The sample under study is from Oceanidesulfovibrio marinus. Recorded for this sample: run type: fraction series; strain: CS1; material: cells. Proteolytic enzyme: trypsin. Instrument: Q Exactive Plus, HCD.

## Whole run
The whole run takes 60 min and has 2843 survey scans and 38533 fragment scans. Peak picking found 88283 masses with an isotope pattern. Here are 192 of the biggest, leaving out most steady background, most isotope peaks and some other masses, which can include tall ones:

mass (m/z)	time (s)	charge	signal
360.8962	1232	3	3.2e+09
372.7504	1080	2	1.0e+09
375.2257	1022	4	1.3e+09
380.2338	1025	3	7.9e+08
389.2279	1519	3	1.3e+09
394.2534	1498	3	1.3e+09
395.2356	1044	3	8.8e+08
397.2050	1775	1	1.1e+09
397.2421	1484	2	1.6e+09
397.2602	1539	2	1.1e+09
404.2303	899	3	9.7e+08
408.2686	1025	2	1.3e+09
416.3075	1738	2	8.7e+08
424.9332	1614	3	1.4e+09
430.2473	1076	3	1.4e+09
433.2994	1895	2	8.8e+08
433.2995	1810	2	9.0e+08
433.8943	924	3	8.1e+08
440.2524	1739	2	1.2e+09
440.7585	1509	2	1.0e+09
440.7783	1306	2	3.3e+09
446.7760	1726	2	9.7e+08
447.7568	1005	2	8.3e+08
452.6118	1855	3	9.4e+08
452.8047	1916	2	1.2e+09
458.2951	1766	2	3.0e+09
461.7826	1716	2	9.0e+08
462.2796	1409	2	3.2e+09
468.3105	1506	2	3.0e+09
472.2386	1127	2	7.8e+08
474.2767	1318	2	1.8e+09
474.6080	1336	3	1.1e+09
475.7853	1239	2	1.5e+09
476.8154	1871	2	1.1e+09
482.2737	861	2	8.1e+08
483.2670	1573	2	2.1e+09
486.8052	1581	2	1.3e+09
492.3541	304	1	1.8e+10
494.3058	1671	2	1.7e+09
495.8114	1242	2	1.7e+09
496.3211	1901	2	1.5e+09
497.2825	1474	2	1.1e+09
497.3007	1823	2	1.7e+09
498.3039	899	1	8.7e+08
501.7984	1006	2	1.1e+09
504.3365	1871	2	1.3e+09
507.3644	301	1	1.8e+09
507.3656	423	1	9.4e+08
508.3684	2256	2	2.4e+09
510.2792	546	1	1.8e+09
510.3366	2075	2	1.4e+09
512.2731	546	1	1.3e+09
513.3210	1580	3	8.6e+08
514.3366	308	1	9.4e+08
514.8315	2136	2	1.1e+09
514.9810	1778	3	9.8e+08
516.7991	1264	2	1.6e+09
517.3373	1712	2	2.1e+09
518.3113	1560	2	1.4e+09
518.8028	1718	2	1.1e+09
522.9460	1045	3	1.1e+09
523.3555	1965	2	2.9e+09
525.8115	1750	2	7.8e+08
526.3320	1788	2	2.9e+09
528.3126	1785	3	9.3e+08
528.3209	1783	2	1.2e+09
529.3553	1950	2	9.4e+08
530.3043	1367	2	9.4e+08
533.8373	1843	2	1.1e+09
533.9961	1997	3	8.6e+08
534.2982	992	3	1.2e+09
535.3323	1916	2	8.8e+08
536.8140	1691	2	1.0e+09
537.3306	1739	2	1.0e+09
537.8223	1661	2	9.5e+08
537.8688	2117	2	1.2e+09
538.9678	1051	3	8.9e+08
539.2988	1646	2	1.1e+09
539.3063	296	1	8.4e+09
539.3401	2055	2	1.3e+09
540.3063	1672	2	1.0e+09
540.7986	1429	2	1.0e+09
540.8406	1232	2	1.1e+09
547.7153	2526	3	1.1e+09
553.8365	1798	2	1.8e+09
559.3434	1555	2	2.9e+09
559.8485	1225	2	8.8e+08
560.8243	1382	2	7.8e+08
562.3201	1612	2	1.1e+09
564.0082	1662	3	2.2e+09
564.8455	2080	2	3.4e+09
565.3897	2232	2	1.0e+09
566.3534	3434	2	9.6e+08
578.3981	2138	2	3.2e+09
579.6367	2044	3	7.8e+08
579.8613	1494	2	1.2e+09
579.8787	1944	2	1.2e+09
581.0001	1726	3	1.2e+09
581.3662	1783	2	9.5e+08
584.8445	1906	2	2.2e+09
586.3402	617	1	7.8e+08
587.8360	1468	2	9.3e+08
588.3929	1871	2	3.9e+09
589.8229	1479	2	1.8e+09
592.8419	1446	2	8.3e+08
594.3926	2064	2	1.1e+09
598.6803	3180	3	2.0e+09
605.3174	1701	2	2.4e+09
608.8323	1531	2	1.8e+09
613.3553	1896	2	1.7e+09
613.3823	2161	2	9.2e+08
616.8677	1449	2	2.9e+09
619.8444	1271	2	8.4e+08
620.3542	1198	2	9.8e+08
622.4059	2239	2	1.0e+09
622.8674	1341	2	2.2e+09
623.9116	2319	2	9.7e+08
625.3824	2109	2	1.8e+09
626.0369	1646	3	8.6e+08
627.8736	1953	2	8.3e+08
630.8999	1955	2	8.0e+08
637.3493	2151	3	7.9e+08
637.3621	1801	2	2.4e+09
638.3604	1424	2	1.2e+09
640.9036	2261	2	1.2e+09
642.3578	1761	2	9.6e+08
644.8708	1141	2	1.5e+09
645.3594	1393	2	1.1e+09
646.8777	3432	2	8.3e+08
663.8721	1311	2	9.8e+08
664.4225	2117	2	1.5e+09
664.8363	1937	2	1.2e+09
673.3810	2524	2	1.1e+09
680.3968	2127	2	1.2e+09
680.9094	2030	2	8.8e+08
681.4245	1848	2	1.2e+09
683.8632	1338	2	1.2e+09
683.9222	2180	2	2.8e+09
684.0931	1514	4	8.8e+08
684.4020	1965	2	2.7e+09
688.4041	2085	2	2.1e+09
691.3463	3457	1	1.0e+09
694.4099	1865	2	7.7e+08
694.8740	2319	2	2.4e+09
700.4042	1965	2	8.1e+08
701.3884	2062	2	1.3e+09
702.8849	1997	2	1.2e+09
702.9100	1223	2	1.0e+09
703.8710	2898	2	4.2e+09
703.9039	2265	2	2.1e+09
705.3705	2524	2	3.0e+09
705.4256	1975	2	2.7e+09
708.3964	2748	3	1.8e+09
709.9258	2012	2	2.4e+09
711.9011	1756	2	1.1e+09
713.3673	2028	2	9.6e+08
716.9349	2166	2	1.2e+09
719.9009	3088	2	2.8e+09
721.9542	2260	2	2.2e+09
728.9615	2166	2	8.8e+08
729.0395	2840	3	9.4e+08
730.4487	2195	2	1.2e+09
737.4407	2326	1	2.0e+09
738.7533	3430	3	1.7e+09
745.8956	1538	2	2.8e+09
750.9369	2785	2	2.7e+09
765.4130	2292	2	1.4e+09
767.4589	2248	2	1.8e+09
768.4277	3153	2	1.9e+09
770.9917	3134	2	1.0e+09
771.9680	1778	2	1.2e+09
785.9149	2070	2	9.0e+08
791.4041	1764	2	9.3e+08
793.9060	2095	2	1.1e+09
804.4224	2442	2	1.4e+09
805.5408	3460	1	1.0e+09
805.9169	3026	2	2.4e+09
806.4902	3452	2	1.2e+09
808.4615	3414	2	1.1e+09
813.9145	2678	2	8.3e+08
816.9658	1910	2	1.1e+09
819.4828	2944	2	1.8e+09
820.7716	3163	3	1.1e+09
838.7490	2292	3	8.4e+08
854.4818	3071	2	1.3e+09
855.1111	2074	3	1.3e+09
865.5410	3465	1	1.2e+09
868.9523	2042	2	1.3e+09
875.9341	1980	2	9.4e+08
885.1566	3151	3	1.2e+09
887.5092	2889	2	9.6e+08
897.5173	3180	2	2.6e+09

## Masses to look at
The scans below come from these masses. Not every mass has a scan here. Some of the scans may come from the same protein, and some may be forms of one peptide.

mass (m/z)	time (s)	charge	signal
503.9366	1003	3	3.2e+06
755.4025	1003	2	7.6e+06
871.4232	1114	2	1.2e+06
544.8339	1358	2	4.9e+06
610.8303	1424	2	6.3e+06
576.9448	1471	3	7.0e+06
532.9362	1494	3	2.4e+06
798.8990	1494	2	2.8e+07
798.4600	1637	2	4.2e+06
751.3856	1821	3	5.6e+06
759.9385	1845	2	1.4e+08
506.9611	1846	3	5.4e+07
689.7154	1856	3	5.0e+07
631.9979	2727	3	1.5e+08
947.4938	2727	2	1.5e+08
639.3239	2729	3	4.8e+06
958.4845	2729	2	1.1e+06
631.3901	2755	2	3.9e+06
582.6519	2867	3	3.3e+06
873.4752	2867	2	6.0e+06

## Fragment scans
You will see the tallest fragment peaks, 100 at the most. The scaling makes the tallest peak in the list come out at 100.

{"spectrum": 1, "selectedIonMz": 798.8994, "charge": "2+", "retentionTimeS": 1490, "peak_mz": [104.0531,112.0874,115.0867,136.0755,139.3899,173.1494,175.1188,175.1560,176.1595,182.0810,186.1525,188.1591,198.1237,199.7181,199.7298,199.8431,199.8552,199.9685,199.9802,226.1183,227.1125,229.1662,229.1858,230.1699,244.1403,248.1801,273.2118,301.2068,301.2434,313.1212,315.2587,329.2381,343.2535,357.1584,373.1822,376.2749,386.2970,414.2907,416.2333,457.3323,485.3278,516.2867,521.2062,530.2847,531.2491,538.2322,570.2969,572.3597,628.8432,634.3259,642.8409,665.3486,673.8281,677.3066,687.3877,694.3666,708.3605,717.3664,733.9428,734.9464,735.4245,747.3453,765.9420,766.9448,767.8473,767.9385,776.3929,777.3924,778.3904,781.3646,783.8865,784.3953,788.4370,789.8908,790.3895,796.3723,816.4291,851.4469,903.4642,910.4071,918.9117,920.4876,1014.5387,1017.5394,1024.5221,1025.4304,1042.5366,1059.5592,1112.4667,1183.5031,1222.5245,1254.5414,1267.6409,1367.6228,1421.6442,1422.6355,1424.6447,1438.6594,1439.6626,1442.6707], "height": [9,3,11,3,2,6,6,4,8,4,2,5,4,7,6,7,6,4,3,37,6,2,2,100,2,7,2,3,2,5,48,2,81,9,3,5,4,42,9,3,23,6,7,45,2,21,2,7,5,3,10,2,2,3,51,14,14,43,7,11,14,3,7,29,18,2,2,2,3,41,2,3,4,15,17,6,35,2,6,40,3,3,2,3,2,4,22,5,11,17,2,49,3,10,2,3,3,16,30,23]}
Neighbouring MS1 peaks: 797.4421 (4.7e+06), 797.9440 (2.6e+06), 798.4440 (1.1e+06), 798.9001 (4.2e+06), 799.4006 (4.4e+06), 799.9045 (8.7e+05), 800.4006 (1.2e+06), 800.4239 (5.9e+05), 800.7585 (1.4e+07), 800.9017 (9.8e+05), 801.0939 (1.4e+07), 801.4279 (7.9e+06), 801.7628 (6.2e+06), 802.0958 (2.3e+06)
Marked peaks: [(182.0810, "y1 +Y"), (313.1212, "y2 +M"), (538.2322, "y4 +PQ"), (781.3646, "y6 +SR"), (910.4071, "y7 +E"), (1025.4304, "y8 +D"), (1112.4667, "y9 +S"), (1183.5031, "y10 +A"), (1254.5414, "y11 +A"), (343.2535, "b1 +[TMT6plex]-I"), (414.2907, "b2 +A"), (485.3278, "b3 +A"), (572.3597, "b4 +S"), (687.3877, "b5 +D"), (816.4291, "b6 +E"), (903.4642, "b7 +S"), (1059.5592, "b8 +R"), (530.2847, "b8++"), (642.8409, "b10++ +PQ"), (708.3605, "b11++ +M"), (521.2062, "y4-NH3"), (677.3066, "y5-NH3"), (1042.5366, "b8-NH3"), (570.2969, "b9-NH3++"), (1267.6409, "b10-NH3"), (634.3259, "b10-NH3++"), (315.2587, "a1"), (386.2970, "a2"), (457.3323, "a3"), (788.4370, "a6"), (789.8908, "precursor-H2O++"), (790.3895, "precursor-NH3++"), (198.1237, "int. PQ-CO"), (226.1183, "int. PQ"), (244.1403, "int. SR"), (357.1584, "int. PQM"), (373.1822, "int. ESR"), (104.0531, "imm. M"), (112.0874, "imm. R-NH3"), (136.0755, "imm. Y"), (230.1699, "whole tag")]
Candidate peptides:
  [TMT6plex]-IAASDESRPQMY | confident, 99%
Source protein: Ancillary SecYEG translocon subunit (DQK91_13370, A0A6P1ZG37)

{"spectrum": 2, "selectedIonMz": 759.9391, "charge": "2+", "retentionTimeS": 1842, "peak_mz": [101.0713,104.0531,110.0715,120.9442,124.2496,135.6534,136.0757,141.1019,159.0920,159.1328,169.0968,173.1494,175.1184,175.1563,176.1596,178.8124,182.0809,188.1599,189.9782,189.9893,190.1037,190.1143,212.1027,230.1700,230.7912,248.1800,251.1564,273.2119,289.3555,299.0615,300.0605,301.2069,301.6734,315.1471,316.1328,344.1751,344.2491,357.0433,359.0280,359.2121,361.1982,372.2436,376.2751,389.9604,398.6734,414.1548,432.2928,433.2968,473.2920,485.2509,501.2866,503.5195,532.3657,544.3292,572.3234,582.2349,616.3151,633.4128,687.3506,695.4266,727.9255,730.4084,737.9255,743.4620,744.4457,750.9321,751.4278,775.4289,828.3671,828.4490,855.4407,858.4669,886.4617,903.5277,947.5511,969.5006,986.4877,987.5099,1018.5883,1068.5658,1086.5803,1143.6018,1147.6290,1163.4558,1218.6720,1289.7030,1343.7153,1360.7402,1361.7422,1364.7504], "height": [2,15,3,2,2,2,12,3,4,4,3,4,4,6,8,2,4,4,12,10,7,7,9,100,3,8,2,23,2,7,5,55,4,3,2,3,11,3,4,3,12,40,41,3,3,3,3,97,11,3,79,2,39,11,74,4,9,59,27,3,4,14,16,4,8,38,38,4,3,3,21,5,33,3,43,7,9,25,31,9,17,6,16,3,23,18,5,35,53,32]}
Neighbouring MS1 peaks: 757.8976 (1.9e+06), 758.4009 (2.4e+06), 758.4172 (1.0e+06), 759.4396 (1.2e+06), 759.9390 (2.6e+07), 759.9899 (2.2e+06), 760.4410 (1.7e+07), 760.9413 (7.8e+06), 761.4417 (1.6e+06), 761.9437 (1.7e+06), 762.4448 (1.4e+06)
Marked peaks: [(376.2751, "y1 +K[TMT6plex]"), (433.2968, "y2 +G"), (532.3657, "y3 +V"), (633.4128, "y4 +T"), (947.5511, "y6 +WQ"), (1018.5883, "y7 +A"), (1147.6290, "y8 +E"), (1218.6720, "y9 +A"), (301.2069, "b1 +[TMT6plex]-A"), (372.2436, "b2 +A"), (501.2866, "b3 +E"), (572.3234, "b4 +A"), (886.4617, "b6 +WQ"), (987.5099, "b7 +T"), (1086.5803, "b8 +V"), (1143.6018, "b9 +G"), (743.4620, "y5-H2O"), (744.4457, "y5-NH3"), (969.5006, "b7-H2O"), (1068.5658, "b8-H2O"), (273.2119, "a1"), (344.2491, "a2"), (473.2920, "a3"), (544.3292, "a4"), (858.4669, "a6"), (750.9321, "precursor-H2O++"), (751.4278, "precursor-NH3++"), (315.1471, "int. WQ"), (101.0713, "imm. Q"), (159.0920, "imm. W"), (230.1700, "whole tag")]
Candidate peptides:
  [TMT6plex]-AAEAWQTVGK[TMT6plex] | confident, 99%
Source protein: Ancillary SecYEG translocon subunit (DQK91_13370, A0A6P1ZG37)

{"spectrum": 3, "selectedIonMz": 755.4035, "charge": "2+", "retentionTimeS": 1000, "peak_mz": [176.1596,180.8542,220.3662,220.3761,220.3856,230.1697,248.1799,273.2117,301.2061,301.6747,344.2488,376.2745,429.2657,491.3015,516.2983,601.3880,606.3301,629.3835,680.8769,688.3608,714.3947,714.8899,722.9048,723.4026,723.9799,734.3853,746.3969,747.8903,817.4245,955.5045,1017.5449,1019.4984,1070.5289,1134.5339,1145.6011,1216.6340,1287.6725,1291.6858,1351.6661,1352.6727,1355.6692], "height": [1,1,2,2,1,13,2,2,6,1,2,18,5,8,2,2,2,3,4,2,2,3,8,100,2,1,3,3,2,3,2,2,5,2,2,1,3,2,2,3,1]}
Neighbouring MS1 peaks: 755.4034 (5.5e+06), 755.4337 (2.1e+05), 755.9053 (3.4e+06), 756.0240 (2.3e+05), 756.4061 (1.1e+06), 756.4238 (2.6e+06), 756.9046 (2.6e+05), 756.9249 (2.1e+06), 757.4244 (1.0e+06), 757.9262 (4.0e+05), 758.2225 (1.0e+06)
Marked peaks: [(376.2745, "y1 +K[TMT6plex]"), (491.3015, "y2 +D"), (606.3301, "y3 +D"), (734.3853, "y4 +Q"), (301.2061, "b1 +[TMT6plex]-A"), (429.2657, "b2 +Q"), (516.2983, "b3 +S"), (629.3835, "b4 +L"), (1019.4984, "b7 +M[Oxidation]QD"), (1134.5339, "b8 +D"), (817.4245, "y5-CH4SO"), (1017.5449, "y7-CH4SO"), (1145.6011, "y8-CH4SO"), (955.5045, "b7-CH4SO"), (1070.5289, "b8-CH4SO"), (273.2117, "a1"), (601.3880, "a4"), (723.4026, "precursor-CH4SO++"), (746.3969, "precursor-H2O++"), (230.1697, "whole tag")]
Candidate peptides:
  [TMT6plex]-AQSLM[Oxidation]QDDK[TMT6plex] | confident, 99%
Source protein: Ancillary SecYEG translocon subunit (DQK91_13370, A0A6P1ZG37)

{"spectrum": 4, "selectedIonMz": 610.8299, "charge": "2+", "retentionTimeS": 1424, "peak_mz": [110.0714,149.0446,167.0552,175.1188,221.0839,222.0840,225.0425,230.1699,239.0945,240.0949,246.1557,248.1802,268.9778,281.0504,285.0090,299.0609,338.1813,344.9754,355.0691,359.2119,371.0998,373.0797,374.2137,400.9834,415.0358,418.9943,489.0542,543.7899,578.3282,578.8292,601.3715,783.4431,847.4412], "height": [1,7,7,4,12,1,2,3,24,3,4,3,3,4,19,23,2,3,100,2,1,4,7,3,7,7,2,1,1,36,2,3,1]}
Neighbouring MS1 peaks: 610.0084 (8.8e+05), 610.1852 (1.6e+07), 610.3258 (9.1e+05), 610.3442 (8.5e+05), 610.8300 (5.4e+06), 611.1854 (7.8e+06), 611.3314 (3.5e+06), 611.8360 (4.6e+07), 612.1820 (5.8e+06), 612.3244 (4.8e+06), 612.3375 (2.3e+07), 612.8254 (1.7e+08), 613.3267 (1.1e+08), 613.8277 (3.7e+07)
Marked peaks: [(175.1188, "y1 +R"), (374.2137, "y3 +AQ"), (359.2119, "b1 +[TMT6plex]-E"), (847.4412, "b5"), (783.4431, "b5-CH4SO"), (578.8292, "precursor-CH4SO++"), (230.1699, "whole tag")]
Candidate peptides:
  [TMT6plex]-ELM[Oxidation]LDAQR | probable, 90%
Source protein: Oligoendopeptidase F (E8L03_06265, A0ABX6ND75)

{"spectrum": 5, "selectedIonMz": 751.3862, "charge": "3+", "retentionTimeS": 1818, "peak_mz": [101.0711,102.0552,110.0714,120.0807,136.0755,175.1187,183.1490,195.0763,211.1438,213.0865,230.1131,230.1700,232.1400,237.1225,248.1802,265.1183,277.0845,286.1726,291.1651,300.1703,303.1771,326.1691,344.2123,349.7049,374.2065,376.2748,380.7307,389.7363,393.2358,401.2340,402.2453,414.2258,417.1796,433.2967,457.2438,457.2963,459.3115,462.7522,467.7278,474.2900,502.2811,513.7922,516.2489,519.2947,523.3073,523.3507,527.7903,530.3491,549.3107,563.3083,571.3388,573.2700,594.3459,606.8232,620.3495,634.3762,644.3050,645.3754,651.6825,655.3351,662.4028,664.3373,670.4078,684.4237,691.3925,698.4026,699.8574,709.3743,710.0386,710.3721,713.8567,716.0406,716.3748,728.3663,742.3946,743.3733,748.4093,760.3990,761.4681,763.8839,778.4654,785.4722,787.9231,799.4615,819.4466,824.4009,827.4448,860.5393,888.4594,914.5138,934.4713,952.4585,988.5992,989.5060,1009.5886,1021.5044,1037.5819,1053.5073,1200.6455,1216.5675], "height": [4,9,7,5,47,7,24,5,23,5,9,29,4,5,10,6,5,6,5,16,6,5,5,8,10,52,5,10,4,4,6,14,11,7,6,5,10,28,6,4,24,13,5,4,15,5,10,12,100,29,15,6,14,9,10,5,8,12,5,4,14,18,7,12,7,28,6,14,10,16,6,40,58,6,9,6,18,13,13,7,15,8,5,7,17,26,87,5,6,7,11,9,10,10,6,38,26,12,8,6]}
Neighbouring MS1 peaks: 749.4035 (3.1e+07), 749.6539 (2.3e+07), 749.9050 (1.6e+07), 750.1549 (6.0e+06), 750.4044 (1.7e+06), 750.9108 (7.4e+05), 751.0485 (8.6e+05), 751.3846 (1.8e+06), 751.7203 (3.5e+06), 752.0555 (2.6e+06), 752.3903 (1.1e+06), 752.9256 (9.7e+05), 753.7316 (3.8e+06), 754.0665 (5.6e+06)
Marked peaks: no ion series assigned
Candidate peptides: no reliable match

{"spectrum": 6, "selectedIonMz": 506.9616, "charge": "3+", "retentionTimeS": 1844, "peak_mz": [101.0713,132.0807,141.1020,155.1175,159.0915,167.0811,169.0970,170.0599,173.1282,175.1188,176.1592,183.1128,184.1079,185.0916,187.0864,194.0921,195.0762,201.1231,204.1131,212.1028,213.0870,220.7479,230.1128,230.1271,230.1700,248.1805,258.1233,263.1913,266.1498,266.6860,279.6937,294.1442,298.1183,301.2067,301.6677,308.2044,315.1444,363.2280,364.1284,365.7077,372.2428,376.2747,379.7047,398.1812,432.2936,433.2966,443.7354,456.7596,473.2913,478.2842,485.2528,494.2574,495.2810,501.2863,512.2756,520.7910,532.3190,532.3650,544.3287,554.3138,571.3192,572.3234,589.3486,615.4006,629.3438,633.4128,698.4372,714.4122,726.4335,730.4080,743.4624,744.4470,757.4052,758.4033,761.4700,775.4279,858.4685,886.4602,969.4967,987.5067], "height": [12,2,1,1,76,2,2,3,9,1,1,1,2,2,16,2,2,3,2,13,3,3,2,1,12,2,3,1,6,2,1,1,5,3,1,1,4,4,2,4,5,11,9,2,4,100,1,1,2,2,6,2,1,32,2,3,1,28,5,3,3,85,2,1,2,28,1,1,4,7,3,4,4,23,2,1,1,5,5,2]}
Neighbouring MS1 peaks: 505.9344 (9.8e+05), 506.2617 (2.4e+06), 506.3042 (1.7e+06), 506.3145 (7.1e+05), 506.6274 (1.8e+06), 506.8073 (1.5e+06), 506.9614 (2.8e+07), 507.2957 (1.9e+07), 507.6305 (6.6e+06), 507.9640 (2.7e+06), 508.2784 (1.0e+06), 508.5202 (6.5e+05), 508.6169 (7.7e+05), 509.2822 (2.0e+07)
The same neutral mass as scan 2, at another charge and at about the same time. Shared peaks include that scan's b3, b4, b6, b7, y1, y2, y3 and y4.
Marked peaks: [(376.2747, "y1 +K[TMT6plex]"), (433.2966, "y2 +G"), (532.3650, "y3 +V"), (266.6860, "y3++"), (633.4128, "y4 +T"), (761.4700, "y5 +Q"), (301.2067, "b1 +[TMT6plex]-A"), (372.2428, "b2 +A"), (501.2863, "b3 +E"), (572.3234, "b4 +A"), (758.4033, "b5 +W"), (886.4602, "b6 +Q"), (987.5067, "b7 +T"), (615.4006, "y4-H2O"), (308.2044, "y4-H2O++"), (743.4624, "y5-H2O"), (744.4470, "y5-NH3"), (554.3138, "b4-H2O"), (969.4967, "b7-H2O"), (473.2913, "a3"), (544.3287, "a4"), (730.4080, "a5"), (858.4685, "a6"), (173.1282, "int. TV-CO"), (183.1128, "int. TV-H2O"), (201.1231, "int. TV"), (212.1028, "int. QT-H2O"), (230.1128, "int. QT"), (230.1271, "int. AW-CO"), (258.1233, "int. AW"), (315.1444, "int. WQ"), (101.0713, "imm. Q"), (159.0915, "imm. W"), (230.1700, "whole tag")]
Candidate peptides:
  [TMT6plex]-AAEAWQTVGK[TMT6plex] | confident, 99%
Source protein: Ancillary SecYEG translocon subunit (DQK91_13370, A0A6P1ZG37)

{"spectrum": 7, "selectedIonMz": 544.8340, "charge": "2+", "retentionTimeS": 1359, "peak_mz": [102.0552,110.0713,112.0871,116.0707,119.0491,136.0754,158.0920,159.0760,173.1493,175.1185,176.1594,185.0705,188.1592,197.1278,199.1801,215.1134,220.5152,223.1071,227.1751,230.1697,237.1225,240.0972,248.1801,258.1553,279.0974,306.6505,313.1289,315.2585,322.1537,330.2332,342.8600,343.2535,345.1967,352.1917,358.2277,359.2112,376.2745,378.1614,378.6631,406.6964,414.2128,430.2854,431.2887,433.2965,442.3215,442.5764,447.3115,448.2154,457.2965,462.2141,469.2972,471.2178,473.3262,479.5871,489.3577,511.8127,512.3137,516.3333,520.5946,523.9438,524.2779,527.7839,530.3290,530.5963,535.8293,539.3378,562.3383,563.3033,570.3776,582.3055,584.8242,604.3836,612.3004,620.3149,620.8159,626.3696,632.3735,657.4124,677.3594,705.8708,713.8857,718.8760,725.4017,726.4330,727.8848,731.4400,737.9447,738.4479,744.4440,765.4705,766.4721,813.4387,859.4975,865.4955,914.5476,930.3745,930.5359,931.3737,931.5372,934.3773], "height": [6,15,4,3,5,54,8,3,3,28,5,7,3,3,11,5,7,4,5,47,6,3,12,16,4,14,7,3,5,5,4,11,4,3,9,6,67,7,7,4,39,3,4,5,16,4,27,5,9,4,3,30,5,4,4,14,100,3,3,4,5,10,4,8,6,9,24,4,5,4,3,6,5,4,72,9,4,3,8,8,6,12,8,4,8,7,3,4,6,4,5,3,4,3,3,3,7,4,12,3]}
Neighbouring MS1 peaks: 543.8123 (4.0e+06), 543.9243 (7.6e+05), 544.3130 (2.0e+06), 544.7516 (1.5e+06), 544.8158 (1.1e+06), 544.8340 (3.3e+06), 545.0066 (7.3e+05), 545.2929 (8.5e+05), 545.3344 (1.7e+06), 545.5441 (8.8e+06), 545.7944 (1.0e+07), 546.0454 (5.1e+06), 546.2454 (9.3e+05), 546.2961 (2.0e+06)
Marked peaks: [(175.1185, "y1 +R"), (632.3735, "y6"), (731.4400, "y7 +V"), (358.2277, "b1 +[TMT6plex]-Q"), (457.2965, "b2 +V"), (570.3776, "b3 +I"), (657.4124, "b4 +S"), (744.4440, "b5 +S"), (914.5476, "b7 +IG"), (158.0920, "y1-NH3"), (215.1134, "y2-NH3"), (726.4330, "b5-H2O"), (330.2332, "a1"), (535.8293, "precursor-H2O++"), (112.0871, "imm. R-NH3"), (230.1697, "whole tag")]
Candidate peptides:
  [TMT6plex]-QVISSIGR | likely, 80%
Source protein: Ancillary SecYEG translocon subunit (DQK91_13370, A0A6P1ZG37), if the peptide is right

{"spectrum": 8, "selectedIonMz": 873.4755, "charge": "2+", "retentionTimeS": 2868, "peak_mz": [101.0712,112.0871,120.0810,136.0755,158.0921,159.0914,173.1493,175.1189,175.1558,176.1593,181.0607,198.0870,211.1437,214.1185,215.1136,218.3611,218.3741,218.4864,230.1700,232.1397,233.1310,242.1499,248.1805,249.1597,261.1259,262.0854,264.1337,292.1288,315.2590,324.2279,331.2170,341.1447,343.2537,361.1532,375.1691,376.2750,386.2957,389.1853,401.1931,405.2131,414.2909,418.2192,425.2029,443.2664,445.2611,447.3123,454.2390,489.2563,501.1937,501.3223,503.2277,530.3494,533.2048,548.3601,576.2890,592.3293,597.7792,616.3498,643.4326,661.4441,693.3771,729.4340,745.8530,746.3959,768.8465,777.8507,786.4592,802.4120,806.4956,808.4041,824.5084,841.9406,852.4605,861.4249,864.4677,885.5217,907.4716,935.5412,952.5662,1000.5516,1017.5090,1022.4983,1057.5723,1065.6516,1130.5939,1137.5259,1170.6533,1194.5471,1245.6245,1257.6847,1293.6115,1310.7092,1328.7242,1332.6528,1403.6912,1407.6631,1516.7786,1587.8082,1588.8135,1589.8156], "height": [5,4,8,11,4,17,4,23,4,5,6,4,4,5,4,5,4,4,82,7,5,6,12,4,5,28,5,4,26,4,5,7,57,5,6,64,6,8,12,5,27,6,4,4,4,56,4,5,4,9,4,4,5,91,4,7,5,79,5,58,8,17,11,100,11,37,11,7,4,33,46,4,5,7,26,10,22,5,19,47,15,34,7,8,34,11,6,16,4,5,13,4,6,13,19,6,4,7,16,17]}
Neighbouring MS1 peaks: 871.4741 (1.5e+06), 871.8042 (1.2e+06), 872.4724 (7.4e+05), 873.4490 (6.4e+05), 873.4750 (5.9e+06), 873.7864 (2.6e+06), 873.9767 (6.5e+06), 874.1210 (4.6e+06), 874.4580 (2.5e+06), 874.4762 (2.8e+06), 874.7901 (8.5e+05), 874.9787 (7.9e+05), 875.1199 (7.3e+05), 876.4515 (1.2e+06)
Marked peaks: [(175.1189, "y1 +R"), (232.1397, "y2 +G"), (418.2192, "y3 +W"), (489.2563, "y4 +A"), (576.2890, "y5 +S"), (746.3959, "y7 +GI"), (861.4249, "y8 +D"), (1017.5090, "y10 +GV"), (1130.5939, "y11 +L"), (1245.6245, "y12 +D"), (1332.6528, "y13 +S"), (1403.6912, "y14 +A"), (343.2537, "b1 +[TMT6plex]-L"), (414.2909, "b2 +A"), (501.3223, "b3 +S"), (616.3498, "b4 +D"), (729.4340, "b5 +L"), (786.4592, "b6 +G"), (885.5217, "b7 +V"), (1000.5516, "b8 +D"), (1057.5723, "b9 +G"), (1170.6533, "b10 +I"), (1257.6847, "b11 +S"), (1328.7242, "b12 +A"), (158.0921, "y1-NH3"), (215.1136, "y2-NH3"), (401.1931, "y3-NH3"), (1310.7092, "b12-H2O"), (315.2590, "a1"), (386.2957, "a2"), (864.4677, "precursor-H2O++"), (112.0871, "imm. R-NH3"), (159.0914, "imm. W"), (230.1700, "whole tag")]
Candidate peptides:
  [TMT6plex]-LASDLGVDGISAWGR | confident, 99%
Source protein: Oligoendopeptidase F (E8L03_06265, A0ABX6ND75)

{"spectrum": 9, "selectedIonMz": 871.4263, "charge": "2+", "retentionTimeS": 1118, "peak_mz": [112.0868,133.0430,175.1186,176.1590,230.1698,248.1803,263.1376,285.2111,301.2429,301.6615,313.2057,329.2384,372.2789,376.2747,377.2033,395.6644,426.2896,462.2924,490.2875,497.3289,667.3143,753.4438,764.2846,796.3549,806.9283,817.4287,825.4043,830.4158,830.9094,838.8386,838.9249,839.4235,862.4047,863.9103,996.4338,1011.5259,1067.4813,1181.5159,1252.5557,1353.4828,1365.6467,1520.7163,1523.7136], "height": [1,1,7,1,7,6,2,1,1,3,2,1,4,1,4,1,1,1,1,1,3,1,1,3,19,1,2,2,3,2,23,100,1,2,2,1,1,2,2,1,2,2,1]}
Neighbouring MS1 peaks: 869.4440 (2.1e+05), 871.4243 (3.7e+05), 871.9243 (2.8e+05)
Marked peaks: [(175.1186, "y1 +R"), (667.3143, "y6"), (796.3549, "y7 +E"), (996.4338, "y9 +AE"), (1067.4813, "y10 +A"), (1181.5159, "y11 +N"), (1252.5557, "y12 +A"), (1365.6467, "y13 +I"), (377.2033, "b1 +[TMT6plex]-M[Oxidation]"), (490.2875, "b2 +I"), (426.2896, "b2-CH4SO"), (497.3289, "b3-CH4SO"), (753.4438, "b6-CH4SO"), (1011.5259, "b8-CH4SO"), (462.2924, "a2"), (839.4235, "precursor-CH4SO++"), (862.4047, "precursor-H2O++"), (112.0868, "imm. R-NH3"), (230.1698, "whole tag")]
Candidate peptides:
  [TMT6plex]-M[Oxidation]IANAAEESGNYAR | probable, 90%
Source protein: Ancillary SecYEG translocon subunit (DQK91_13370, A0A6P1ZG37)

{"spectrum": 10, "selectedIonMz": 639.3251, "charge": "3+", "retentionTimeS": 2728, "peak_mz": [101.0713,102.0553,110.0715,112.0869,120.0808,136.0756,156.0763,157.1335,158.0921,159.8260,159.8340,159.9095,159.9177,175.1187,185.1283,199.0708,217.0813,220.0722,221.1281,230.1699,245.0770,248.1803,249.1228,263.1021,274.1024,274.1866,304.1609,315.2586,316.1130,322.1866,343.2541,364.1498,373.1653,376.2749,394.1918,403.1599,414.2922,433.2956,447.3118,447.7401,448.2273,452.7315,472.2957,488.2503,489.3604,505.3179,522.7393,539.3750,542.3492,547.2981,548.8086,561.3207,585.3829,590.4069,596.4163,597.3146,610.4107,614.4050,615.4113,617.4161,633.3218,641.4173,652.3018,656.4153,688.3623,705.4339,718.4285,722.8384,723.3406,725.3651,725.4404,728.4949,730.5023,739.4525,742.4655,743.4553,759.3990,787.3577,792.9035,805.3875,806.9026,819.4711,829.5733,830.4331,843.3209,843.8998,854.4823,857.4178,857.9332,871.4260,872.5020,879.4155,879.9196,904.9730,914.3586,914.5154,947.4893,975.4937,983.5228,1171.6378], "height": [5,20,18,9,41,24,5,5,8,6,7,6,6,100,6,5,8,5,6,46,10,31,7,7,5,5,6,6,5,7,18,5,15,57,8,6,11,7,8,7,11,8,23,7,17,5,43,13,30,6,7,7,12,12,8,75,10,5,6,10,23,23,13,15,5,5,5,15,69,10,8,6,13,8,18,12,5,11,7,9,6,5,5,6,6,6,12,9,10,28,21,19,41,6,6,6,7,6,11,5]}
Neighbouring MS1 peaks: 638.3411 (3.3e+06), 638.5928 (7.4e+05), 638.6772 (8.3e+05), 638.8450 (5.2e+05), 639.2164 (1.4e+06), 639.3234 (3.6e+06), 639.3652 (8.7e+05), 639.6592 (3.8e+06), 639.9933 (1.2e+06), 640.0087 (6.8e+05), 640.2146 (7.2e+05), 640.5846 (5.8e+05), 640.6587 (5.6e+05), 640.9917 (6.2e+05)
Marked peaks: [(175.1187, "y1 +R"), (304.1609, "y2 +E"), (652.3018, "y5 +GQY"), (723.3406, "y6 +A"), (522.7393, "y9++ +LAD[Cation:Na]"), (722.8384, "y13++"), (787.3577, "y14++ +E"), (343.2541, "b1 +[TMT6plex]-L"), (472.2957, "b2 +E"), (585.3829, "b3 +L"), (656.4153, "b4 +A"), (743.4553, "b5 +S"), (158.0921, "y1-NH3"), (843.3209, "y7-NH3"), (914.3586, "y8-NH3"), (725.4404, "b5-H2O"), (854.4823, "b6-H2O"), (315.2586, "a1"), (633.3218, "precursor-H2O+++"), (101.0713, "imm. Q"), (102.0553, "imm. E"), (112.0869, "imm. R-NH3"), (136.0756, "imm. Y"), (230.1699, "whole tag")]
Candidate peptides:
  [TMT6plex]-LELASELADAGQYER, carrying a sodium ion in place of a proton (+21.982 Da) at an undetermined site | probable, 90%
Source protein: Ancillary SecYEG translocon subunit (DQK91_13370, A0A6P1ZG37)

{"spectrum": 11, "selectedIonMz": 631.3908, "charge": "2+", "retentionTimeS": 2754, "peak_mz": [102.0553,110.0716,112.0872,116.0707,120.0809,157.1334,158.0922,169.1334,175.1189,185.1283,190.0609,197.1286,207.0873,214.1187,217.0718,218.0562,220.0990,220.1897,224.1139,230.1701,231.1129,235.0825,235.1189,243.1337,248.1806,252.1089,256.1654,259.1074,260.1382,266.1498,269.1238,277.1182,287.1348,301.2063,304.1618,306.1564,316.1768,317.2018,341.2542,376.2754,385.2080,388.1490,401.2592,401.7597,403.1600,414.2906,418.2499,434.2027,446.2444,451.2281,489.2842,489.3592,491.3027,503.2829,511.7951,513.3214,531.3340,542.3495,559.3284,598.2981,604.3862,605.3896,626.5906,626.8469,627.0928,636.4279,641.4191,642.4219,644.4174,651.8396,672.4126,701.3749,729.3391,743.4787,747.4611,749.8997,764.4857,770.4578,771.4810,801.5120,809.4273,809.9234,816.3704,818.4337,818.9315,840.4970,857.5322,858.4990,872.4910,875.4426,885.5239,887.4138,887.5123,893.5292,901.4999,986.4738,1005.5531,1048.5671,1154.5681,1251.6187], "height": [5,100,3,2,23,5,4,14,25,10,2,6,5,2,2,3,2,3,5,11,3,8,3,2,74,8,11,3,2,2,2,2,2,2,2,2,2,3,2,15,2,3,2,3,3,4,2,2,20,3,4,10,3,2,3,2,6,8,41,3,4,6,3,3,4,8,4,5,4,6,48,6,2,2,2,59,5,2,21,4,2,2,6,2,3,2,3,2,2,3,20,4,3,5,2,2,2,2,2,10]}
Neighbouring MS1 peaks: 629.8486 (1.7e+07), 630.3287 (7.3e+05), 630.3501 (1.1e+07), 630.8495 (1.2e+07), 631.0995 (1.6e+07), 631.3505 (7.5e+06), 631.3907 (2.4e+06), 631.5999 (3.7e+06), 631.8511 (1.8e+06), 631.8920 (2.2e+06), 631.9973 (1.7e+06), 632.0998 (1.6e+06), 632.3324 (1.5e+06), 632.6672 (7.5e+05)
Marked peaks: [(376.2754, "y1 +K[TMT6plex]"), (489.3592, "y2 +L"), (636.4279, "y3 +F"), (764.4857, "y4 +Q"), (893.5292, "y5 +E"), (185.1283, "b2 +IA"), (256.1654, "b3 +A"), (747.4611, "y4-NH3"), (157.1334, "a2"), (102.0553, "imm. E"), (120.0809, "imm. F"), (230.1701, "whole tag")]
Candidate peptides:
  IAALEQFLK[TMT6plex] | probable, 90%
Source protein: Ancillary SecYEG translocon subunit (DQK91_13370, A0A6P1ZG37)

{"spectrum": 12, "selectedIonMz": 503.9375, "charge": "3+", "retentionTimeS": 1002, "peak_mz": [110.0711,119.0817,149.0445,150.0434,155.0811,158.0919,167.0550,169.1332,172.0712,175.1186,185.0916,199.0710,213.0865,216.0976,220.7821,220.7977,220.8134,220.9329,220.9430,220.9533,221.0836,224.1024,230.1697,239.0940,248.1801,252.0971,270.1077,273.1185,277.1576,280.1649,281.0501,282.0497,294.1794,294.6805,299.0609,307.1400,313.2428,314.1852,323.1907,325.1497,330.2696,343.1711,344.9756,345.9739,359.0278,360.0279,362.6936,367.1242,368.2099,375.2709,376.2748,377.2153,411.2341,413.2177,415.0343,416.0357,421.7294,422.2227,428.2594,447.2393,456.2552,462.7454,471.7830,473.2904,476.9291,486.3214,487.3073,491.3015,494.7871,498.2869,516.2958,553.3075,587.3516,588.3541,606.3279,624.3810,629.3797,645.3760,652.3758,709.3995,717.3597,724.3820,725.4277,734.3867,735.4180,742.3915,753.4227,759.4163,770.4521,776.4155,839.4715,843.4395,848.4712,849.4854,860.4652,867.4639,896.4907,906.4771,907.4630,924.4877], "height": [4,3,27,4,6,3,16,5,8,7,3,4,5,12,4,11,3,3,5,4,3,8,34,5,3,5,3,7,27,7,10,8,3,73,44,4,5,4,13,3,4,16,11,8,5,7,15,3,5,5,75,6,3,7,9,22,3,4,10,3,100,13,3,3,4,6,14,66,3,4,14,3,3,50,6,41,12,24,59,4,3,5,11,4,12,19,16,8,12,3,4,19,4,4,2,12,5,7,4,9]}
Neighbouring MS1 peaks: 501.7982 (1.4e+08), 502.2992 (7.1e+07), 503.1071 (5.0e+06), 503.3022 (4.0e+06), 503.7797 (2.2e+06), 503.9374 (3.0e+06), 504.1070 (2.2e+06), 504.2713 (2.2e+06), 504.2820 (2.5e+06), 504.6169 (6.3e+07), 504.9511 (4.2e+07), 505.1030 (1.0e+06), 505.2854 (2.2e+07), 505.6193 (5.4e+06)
The same neutral mass as scan 3, in a different charge state and at about the same time. Shared peaks include scan 3's b3, b4, y1, y2, y3 and y4.
Marked peaks: [(376.2748, "y1 +K[TMT6plex]"), (491.3015, "y2 +D"), (606.3279, "y3 +D"), (734.3867, "y4 +Q"), (516.2958, "b3 +[TMT6plex]-AQS"), (629.3797, "b4 +L"), (776.4155, "b5 +M[Oxidation]"), (473.2904, "y2-H2O"), (717.3597, "y4-NH3"), (498.2869, "b3-H2O"), (230.1697, "whole tag")]
Candidate peptides:
  [TMT6plex]-AQSLM[Oxidation]QDDK[TMT6plex] | confident, 99%
Source protein: Ancillary SecYEG translocon subunit (DQK91_13370, A0A6P1ZG37)

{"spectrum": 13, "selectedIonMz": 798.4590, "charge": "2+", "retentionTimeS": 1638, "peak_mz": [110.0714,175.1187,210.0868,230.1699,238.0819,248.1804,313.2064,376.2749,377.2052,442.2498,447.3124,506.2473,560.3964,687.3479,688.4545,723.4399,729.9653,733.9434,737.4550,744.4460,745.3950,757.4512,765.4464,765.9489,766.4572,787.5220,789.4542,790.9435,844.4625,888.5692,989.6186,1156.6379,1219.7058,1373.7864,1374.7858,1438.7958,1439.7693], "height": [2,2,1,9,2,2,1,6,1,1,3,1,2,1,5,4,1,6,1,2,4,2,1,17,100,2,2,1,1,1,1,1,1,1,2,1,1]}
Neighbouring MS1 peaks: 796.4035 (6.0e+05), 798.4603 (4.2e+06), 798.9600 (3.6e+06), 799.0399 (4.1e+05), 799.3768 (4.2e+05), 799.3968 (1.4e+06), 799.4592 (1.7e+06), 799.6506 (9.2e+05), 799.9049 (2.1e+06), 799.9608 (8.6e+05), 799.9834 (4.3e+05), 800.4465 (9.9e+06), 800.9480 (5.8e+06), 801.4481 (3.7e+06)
Marked peaks: [(376.2749, "y1 +K[TMT6plex]"), (447.3124, "y2 +A"), (560.3964, "y3 +L"), (688.4545, "y5 +GA"), (787.5220, "y6 +V"), (888.5692, "y7 +T"), (989.6186, "y8 +T"), (1219.7058, "y10 +ET"), (377.2052, "b1 +[TMT6plex]-M[Oxidation]"), (506.2473, "b2 +E"), (442.2498, "b2-CH4SO"), (745.3950, "b5-CH4SO"), (844.4625, "b6-CH4SO"), (1156.6379, "b10-CH4SO"), (766.4572, "precursor-CH4SO++"), (789.4542, "precursor-H2O++"), (230.1699, "whole tag")]
Candidate peptides:
  [TMT6plex]-M[Oxidation]ETTTVGALAK[TMT6plex] | probable, 90%
Source protein: HEAT repeat domain-containing protein (DQK91_19605, A0A6P1ZER3)

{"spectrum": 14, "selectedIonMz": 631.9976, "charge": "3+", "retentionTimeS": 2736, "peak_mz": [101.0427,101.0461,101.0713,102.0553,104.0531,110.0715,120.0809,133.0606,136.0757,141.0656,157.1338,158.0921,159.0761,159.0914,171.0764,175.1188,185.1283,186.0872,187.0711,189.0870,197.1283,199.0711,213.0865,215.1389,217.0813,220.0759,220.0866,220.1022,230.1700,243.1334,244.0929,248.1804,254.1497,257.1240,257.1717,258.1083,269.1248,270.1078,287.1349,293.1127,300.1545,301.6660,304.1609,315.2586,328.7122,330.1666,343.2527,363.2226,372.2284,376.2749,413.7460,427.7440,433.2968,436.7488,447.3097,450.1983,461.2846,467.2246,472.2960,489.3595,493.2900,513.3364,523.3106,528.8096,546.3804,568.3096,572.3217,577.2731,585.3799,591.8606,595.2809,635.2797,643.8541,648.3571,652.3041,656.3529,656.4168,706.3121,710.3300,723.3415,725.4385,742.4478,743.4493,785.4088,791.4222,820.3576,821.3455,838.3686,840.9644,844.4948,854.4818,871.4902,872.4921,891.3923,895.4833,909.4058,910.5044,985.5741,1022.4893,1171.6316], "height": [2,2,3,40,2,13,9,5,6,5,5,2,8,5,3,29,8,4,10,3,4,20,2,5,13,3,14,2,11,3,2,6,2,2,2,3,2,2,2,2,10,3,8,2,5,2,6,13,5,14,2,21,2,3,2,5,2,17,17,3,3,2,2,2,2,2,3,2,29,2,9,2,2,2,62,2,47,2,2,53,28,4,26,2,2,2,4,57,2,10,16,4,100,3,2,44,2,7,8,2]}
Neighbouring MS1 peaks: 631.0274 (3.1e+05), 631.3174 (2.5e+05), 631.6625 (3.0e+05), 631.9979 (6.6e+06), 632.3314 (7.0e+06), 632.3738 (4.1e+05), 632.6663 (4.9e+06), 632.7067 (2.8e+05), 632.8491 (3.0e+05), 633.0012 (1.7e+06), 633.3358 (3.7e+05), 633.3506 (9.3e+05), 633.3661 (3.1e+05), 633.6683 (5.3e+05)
Against scan 10, this peptide measures about 21.98 Da lighter. Shared peaks include that scan's b2, b3, b4, b5, y1, y2, y5 and y6.
Marked peaks: [(175.1188, "y1 +R"), (304.1609, "y2 +E"), (467.2246, "y3 +Y"), (595.2809, "y4 +Q"), (652.3041, "y5 +G"), (723.3415, "y6 +A"), (838.3686, "y7 +D"), (909.4058, "y8 +A"), (1022.4893, "y9 +L"), (343.2527, "b1 +[TMT6plex]-L"), (472.2960, "b2 +E"), (585.3799, "b3 +L"), (656.4168, "b4 +A"), (743.4493, "b5 +S"), (872.4921, "b6 +E"), (985.5741, "b7 +L"), (1171.6316, "b9 +AD"), (158.0921, "y1-NH3"), (287.1349, "y2-NH3"), (450.1983, "y3-NH3"), (577.2731, "y4-H2O"), (635.2797, "y5-NH3"), (706.3121, "y6-NH3"), (820.3576, "y7-H2O"), (821.3455, "y7-NH3"), (891.3923, "y8-H2O"), (725.4385, "b5-H2O"), (854.4818, "b6-H2O"), (315.2586, "a1"), (844.4948, "a6"), (141.0656, "int. AS-H2O"), (157.1338, "int. LA-CO"), (159.0761, "int. AS"), (185.1283, "int. LA"), (186.0872, "int. GQ"), (187.0711, "int. AD"), (189.0870, "int. SE-CO"), (199.0711, "int. SE-H2O"), (215.1389, "int. EL-CO"), (217.0813, "int. SE"), (243.1334, "int. EL"), (244.0929, "int. DAG"), (257.1240, "int. AGQ"), (258.1083, "int. ADA"), (293.1127, "int. YE"), (300.1545, "int. LAD"), (330.1666, "int. SEL"), (101.0713, "imm. Q"), (102.0553, "imm. E"), (136.0757, "imm. Y"), (230.1700, "whole tag")]
Candidate peptides:
  [TMT6plex]-LELASELADAGQYER | confident, 99%
Source protein: Ancillary SecYEG translocon subunit (DQK91_13370, A0A6P1ZG37)

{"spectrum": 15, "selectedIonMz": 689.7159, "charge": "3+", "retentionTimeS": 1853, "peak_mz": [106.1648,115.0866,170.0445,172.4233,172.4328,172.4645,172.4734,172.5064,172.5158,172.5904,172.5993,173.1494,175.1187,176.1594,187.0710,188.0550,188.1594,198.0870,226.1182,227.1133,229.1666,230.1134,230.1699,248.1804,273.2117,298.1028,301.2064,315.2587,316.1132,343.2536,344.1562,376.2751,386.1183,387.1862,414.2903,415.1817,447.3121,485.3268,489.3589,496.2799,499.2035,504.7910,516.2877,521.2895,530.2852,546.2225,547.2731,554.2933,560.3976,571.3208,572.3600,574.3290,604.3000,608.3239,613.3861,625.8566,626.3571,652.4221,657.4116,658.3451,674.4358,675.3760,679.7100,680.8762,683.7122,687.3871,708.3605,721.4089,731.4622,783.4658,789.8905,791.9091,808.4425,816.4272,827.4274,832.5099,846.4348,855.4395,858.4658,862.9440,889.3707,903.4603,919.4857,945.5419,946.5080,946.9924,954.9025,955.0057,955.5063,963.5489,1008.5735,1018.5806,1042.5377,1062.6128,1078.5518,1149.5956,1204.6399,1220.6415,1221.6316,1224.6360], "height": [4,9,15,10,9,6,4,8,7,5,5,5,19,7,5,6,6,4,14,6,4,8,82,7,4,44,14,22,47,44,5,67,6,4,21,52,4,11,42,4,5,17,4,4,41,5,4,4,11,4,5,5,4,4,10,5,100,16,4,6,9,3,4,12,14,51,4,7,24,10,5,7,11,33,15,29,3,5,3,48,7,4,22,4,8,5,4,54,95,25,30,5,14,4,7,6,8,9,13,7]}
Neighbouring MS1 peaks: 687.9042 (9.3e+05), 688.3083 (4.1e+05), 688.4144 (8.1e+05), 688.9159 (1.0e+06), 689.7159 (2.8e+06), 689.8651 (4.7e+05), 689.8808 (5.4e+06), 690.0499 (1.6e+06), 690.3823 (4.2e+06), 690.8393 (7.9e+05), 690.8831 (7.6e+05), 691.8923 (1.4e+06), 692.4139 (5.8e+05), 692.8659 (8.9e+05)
Relative to scan 1, the neutral mass is about 470.34 Da heavier. Recurring here: scan 1's b2, b3, b4, b5, b6, b7, b8++ and b11++. Moved by the same mass: scan 1's y1 to 652.4221 (y3 here), y2 to 783.4658 (y4 here), y4 to 1008.5735 (y6 here).
Marked peaks: [(376.2751, "y1 +K[TMT6plex]"), (489.3589, "y2 +L"), (652.4221, "y3 +Y"), (783.4658, "y4 +M"), (1008.5735, "y6 +PQ"), (504.7910, "y6++"), (626.3571, "y8++ +SR"), (791.9091, "y11++ +SDE"), (827.4274, "y12++ +A"), (862.9440, "y13++ +A"), (343.2536, "b1 +[TMT6plex]-I"), (414.2903, "b2 +A"), (485.3268, "b3 +A"), (572.3600, "b4 +S"), (687.3871, "b5 +D"), (816.4272, "b6 +E"), (903.4603, "b7 +S"), (530.2852, "b8++ +R"), (708.3605, "b11++ +PQM"), (789.8905, "b12++ +Y"), (846.4348, "b13++ +L"), (496.2799, "y6-NH3++"), (574.3290, "y7-NH3++"), (1042.5377, "b8-NH3"), (315.2587, "a1"), (683.7122, "precursor-H2O+++"), (226.1182, "int. PQ"), (230.1134, "int. AAS"), (230.1699, "whole tag")]
Candidate peptides:
  [TMT6plex]-IAASDESRPQMYLK[TMT6plex] | confident, 99%
Source protein: Ancillary SecYEG translocon subunit (DQK91_13370, A0A6P1ZG37)
Likely interfering peptide: [TMT6plex]-AGYSLSPLGER/2 at m/z 689.88, with y1 175.1187, b3 521.2895, y5 571.3208, b4 608.3239, b5 721.4089, b6 808.4425, y8 858.4658, b8 1018.5806, y10 1078.5518, b10 1204.6399

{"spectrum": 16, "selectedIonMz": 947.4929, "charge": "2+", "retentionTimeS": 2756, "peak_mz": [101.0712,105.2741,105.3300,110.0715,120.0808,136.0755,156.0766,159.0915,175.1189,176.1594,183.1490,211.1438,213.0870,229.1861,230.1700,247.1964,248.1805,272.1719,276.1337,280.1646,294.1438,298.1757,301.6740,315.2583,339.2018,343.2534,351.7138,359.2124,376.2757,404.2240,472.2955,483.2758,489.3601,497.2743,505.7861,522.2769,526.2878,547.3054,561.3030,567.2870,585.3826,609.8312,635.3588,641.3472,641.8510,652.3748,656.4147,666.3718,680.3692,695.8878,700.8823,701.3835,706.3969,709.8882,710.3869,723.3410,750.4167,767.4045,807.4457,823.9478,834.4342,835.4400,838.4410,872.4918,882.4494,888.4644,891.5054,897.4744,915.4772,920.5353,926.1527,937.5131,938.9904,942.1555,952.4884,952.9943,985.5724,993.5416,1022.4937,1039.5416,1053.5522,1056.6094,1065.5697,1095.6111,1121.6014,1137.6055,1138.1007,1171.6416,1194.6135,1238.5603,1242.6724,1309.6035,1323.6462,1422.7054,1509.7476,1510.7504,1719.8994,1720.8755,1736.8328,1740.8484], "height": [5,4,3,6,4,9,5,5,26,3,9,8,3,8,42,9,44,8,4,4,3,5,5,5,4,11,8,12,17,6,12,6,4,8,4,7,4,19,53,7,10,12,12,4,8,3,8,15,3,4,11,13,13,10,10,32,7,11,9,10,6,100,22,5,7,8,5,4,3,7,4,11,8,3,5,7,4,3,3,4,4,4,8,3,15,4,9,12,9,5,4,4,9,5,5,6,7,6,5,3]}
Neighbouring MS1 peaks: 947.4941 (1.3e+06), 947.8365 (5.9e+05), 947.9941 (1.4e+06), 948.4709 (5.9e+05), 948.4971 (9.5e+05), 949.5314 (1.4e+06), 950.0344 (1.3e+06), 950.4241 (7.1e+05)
The same neutral mass as scan 14, in a different charge state and at about the same time. Recurring here: that scan's b3, b4, b6, b7, b9, y1, y6 and y9.
Marked peaks: [(175.1189, "y1 +R"), (723.3410, "y6"), (1022.4937, "y9 +LAD"), (1238.5603, "y11 +SE"), (1309.6035, "y12 +A"), (1422.7054, "y13 +L"), (343.2534, "b1 +[TMT6plex]-L"), (472.2955, "b2 +E"), (585.3826, "b3 +L"), (656.4147, "b4 +A"), (872.4918, "b6 +SE"), (985.5724, "b7 +L"), (1056.6094, "b8 +A"), (1171.6416, "b9 +D"), (1242.6724, "b10 +A"), (315.2583, "a1"), (938.9904, "precursor-NH3++"), (101.0712, "imm. Q"), (136.0755, "imm. Y"), (230.1700, "whole tag")]
Candidate peptides:
  [TMT6plex]-LELASELADAGQYER | confident, 99%
Source protein: Ancillary SecYEG translocon subunit (DQK91_13370, A0A6P1ZG37)

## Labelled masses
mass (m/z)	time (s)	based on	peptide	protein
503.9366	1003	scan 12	[TMT6plex]-AQSLM[Oxidation]QDDK[TMT6plex]	Ancillary SecYEG translocon subunit (A0A6P1ZG37)
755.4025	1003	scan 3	[TMT6plex]-AQSLM[Oxidation]QDDK[TMT6plex]	Ancillary SecYEG translocon subunit (A0A6P1ZG37)
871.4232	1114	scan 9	[TMT6plex]-M[Oxidation]IANAAEESGNYAR	Ancillary SecYEG translocon subunit (A0A6P1ZG37)
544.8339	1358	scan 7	[TMT6plex]-QVISSIGR (uncertain)	Ancillary SecYEG translocon subunit (A0A6P1ZG37), if the peptide is right
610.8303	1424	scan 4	[TMT6plex]-ELM[Oxidation]LDAQR	Oligoendopeptidase F (A0ABX6ND75)
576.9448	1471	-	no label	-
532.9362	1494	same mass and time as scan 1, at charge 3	[TMT6plex]-IAASDESRPQMY	Ancillary SecYEG translocon subunit (A0A6P1ZG37)
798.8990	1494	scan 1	[TMT6plex]-IAASDESRPQMY	Ancillary SecYEG translocon subunit (A0A6P1ZG37)
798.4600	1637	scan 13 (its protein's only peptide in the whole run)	[TMT6plex]-M[Oxidation]ETTTVGALAK[TMT6plex]	HEAT repeat domain-containing protein (A0A6P1ZER3) (rests on one peptide)
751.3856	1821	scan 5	no label	-
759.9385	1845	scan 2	[TMT6plex]-AAEAWQTVGK[TMT6plex]	Ancillary SecYEG translocon subunit (A0A6P1ZG37)
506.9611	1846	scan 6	[TMT6plex]-AAEAWQTVGK[TMT6plex]	Ancillary SecYEG translocon subunit (A0A6P1ZG37)
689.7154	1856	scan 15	[TMT6plex]-IAASDESRPQMYLK[TMT6plex]	Ancillary SecYEG translocon subunit (A0A6P1ZG37)
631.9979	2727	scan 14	[TMT6plex]-LELASELADAGQYER	Ancillary SecYEG translocon subunit (A0A6P1ZG37)
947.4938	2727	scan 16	[TMT6plex]-LELASELADAGQYER	Ancillary SecYEG translocon subunit (A0A6P1ZG37)
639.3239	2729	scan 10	[TMT6plex]-LELASELADAGQYER, carrying a sodium ion in place of a proton (+21.982 Da) at an undetermined site	Ancillary SecYEG translocon subunit (A0A6P1ZG37)
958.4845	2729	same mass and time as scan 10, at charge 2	[TMT6plex]-LELASELADAGQYER, carrying a sodium ion in place of a proton (+21.982 Da) at an undetermined site	Ancillary SecYEG translocon subunit (A0A6P1ZG37)
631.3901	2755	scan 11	IAALEQFLK[TMT6plex]	Ancillary SecYEG translocon subunit (A0A6P1ZG37)
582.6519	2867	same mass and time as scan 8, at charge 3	[TMT6plex]-LASDLGVDGISAWGR	Oligoendopeptidase F (A0ABX6ND75)
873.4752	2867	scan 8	[TMT6plex]-LASDLGVDGISAWGR	Oligoendopeptidase F (A0ABX6ND75)

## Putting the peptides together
- Scans 1, 2, 3, 6, 9, 10, 11, 12, 14, 15 and 16: 7 peptides of Ancillary SecYEG translocon subunit (DQK91_13370, A0A6P1ZG37). These scans cover residues 97-105, 117-141, 156-164, 190-203 and 211-224 of its 238 residues. Scan 7 may belong here too.
- Scans 4 and 8: 2 peptides of Oligoendopeptidase F (E8L03_06265, A0ABX6ND75). These scans cover residues 154-168 and 481-488 of its 599 residues.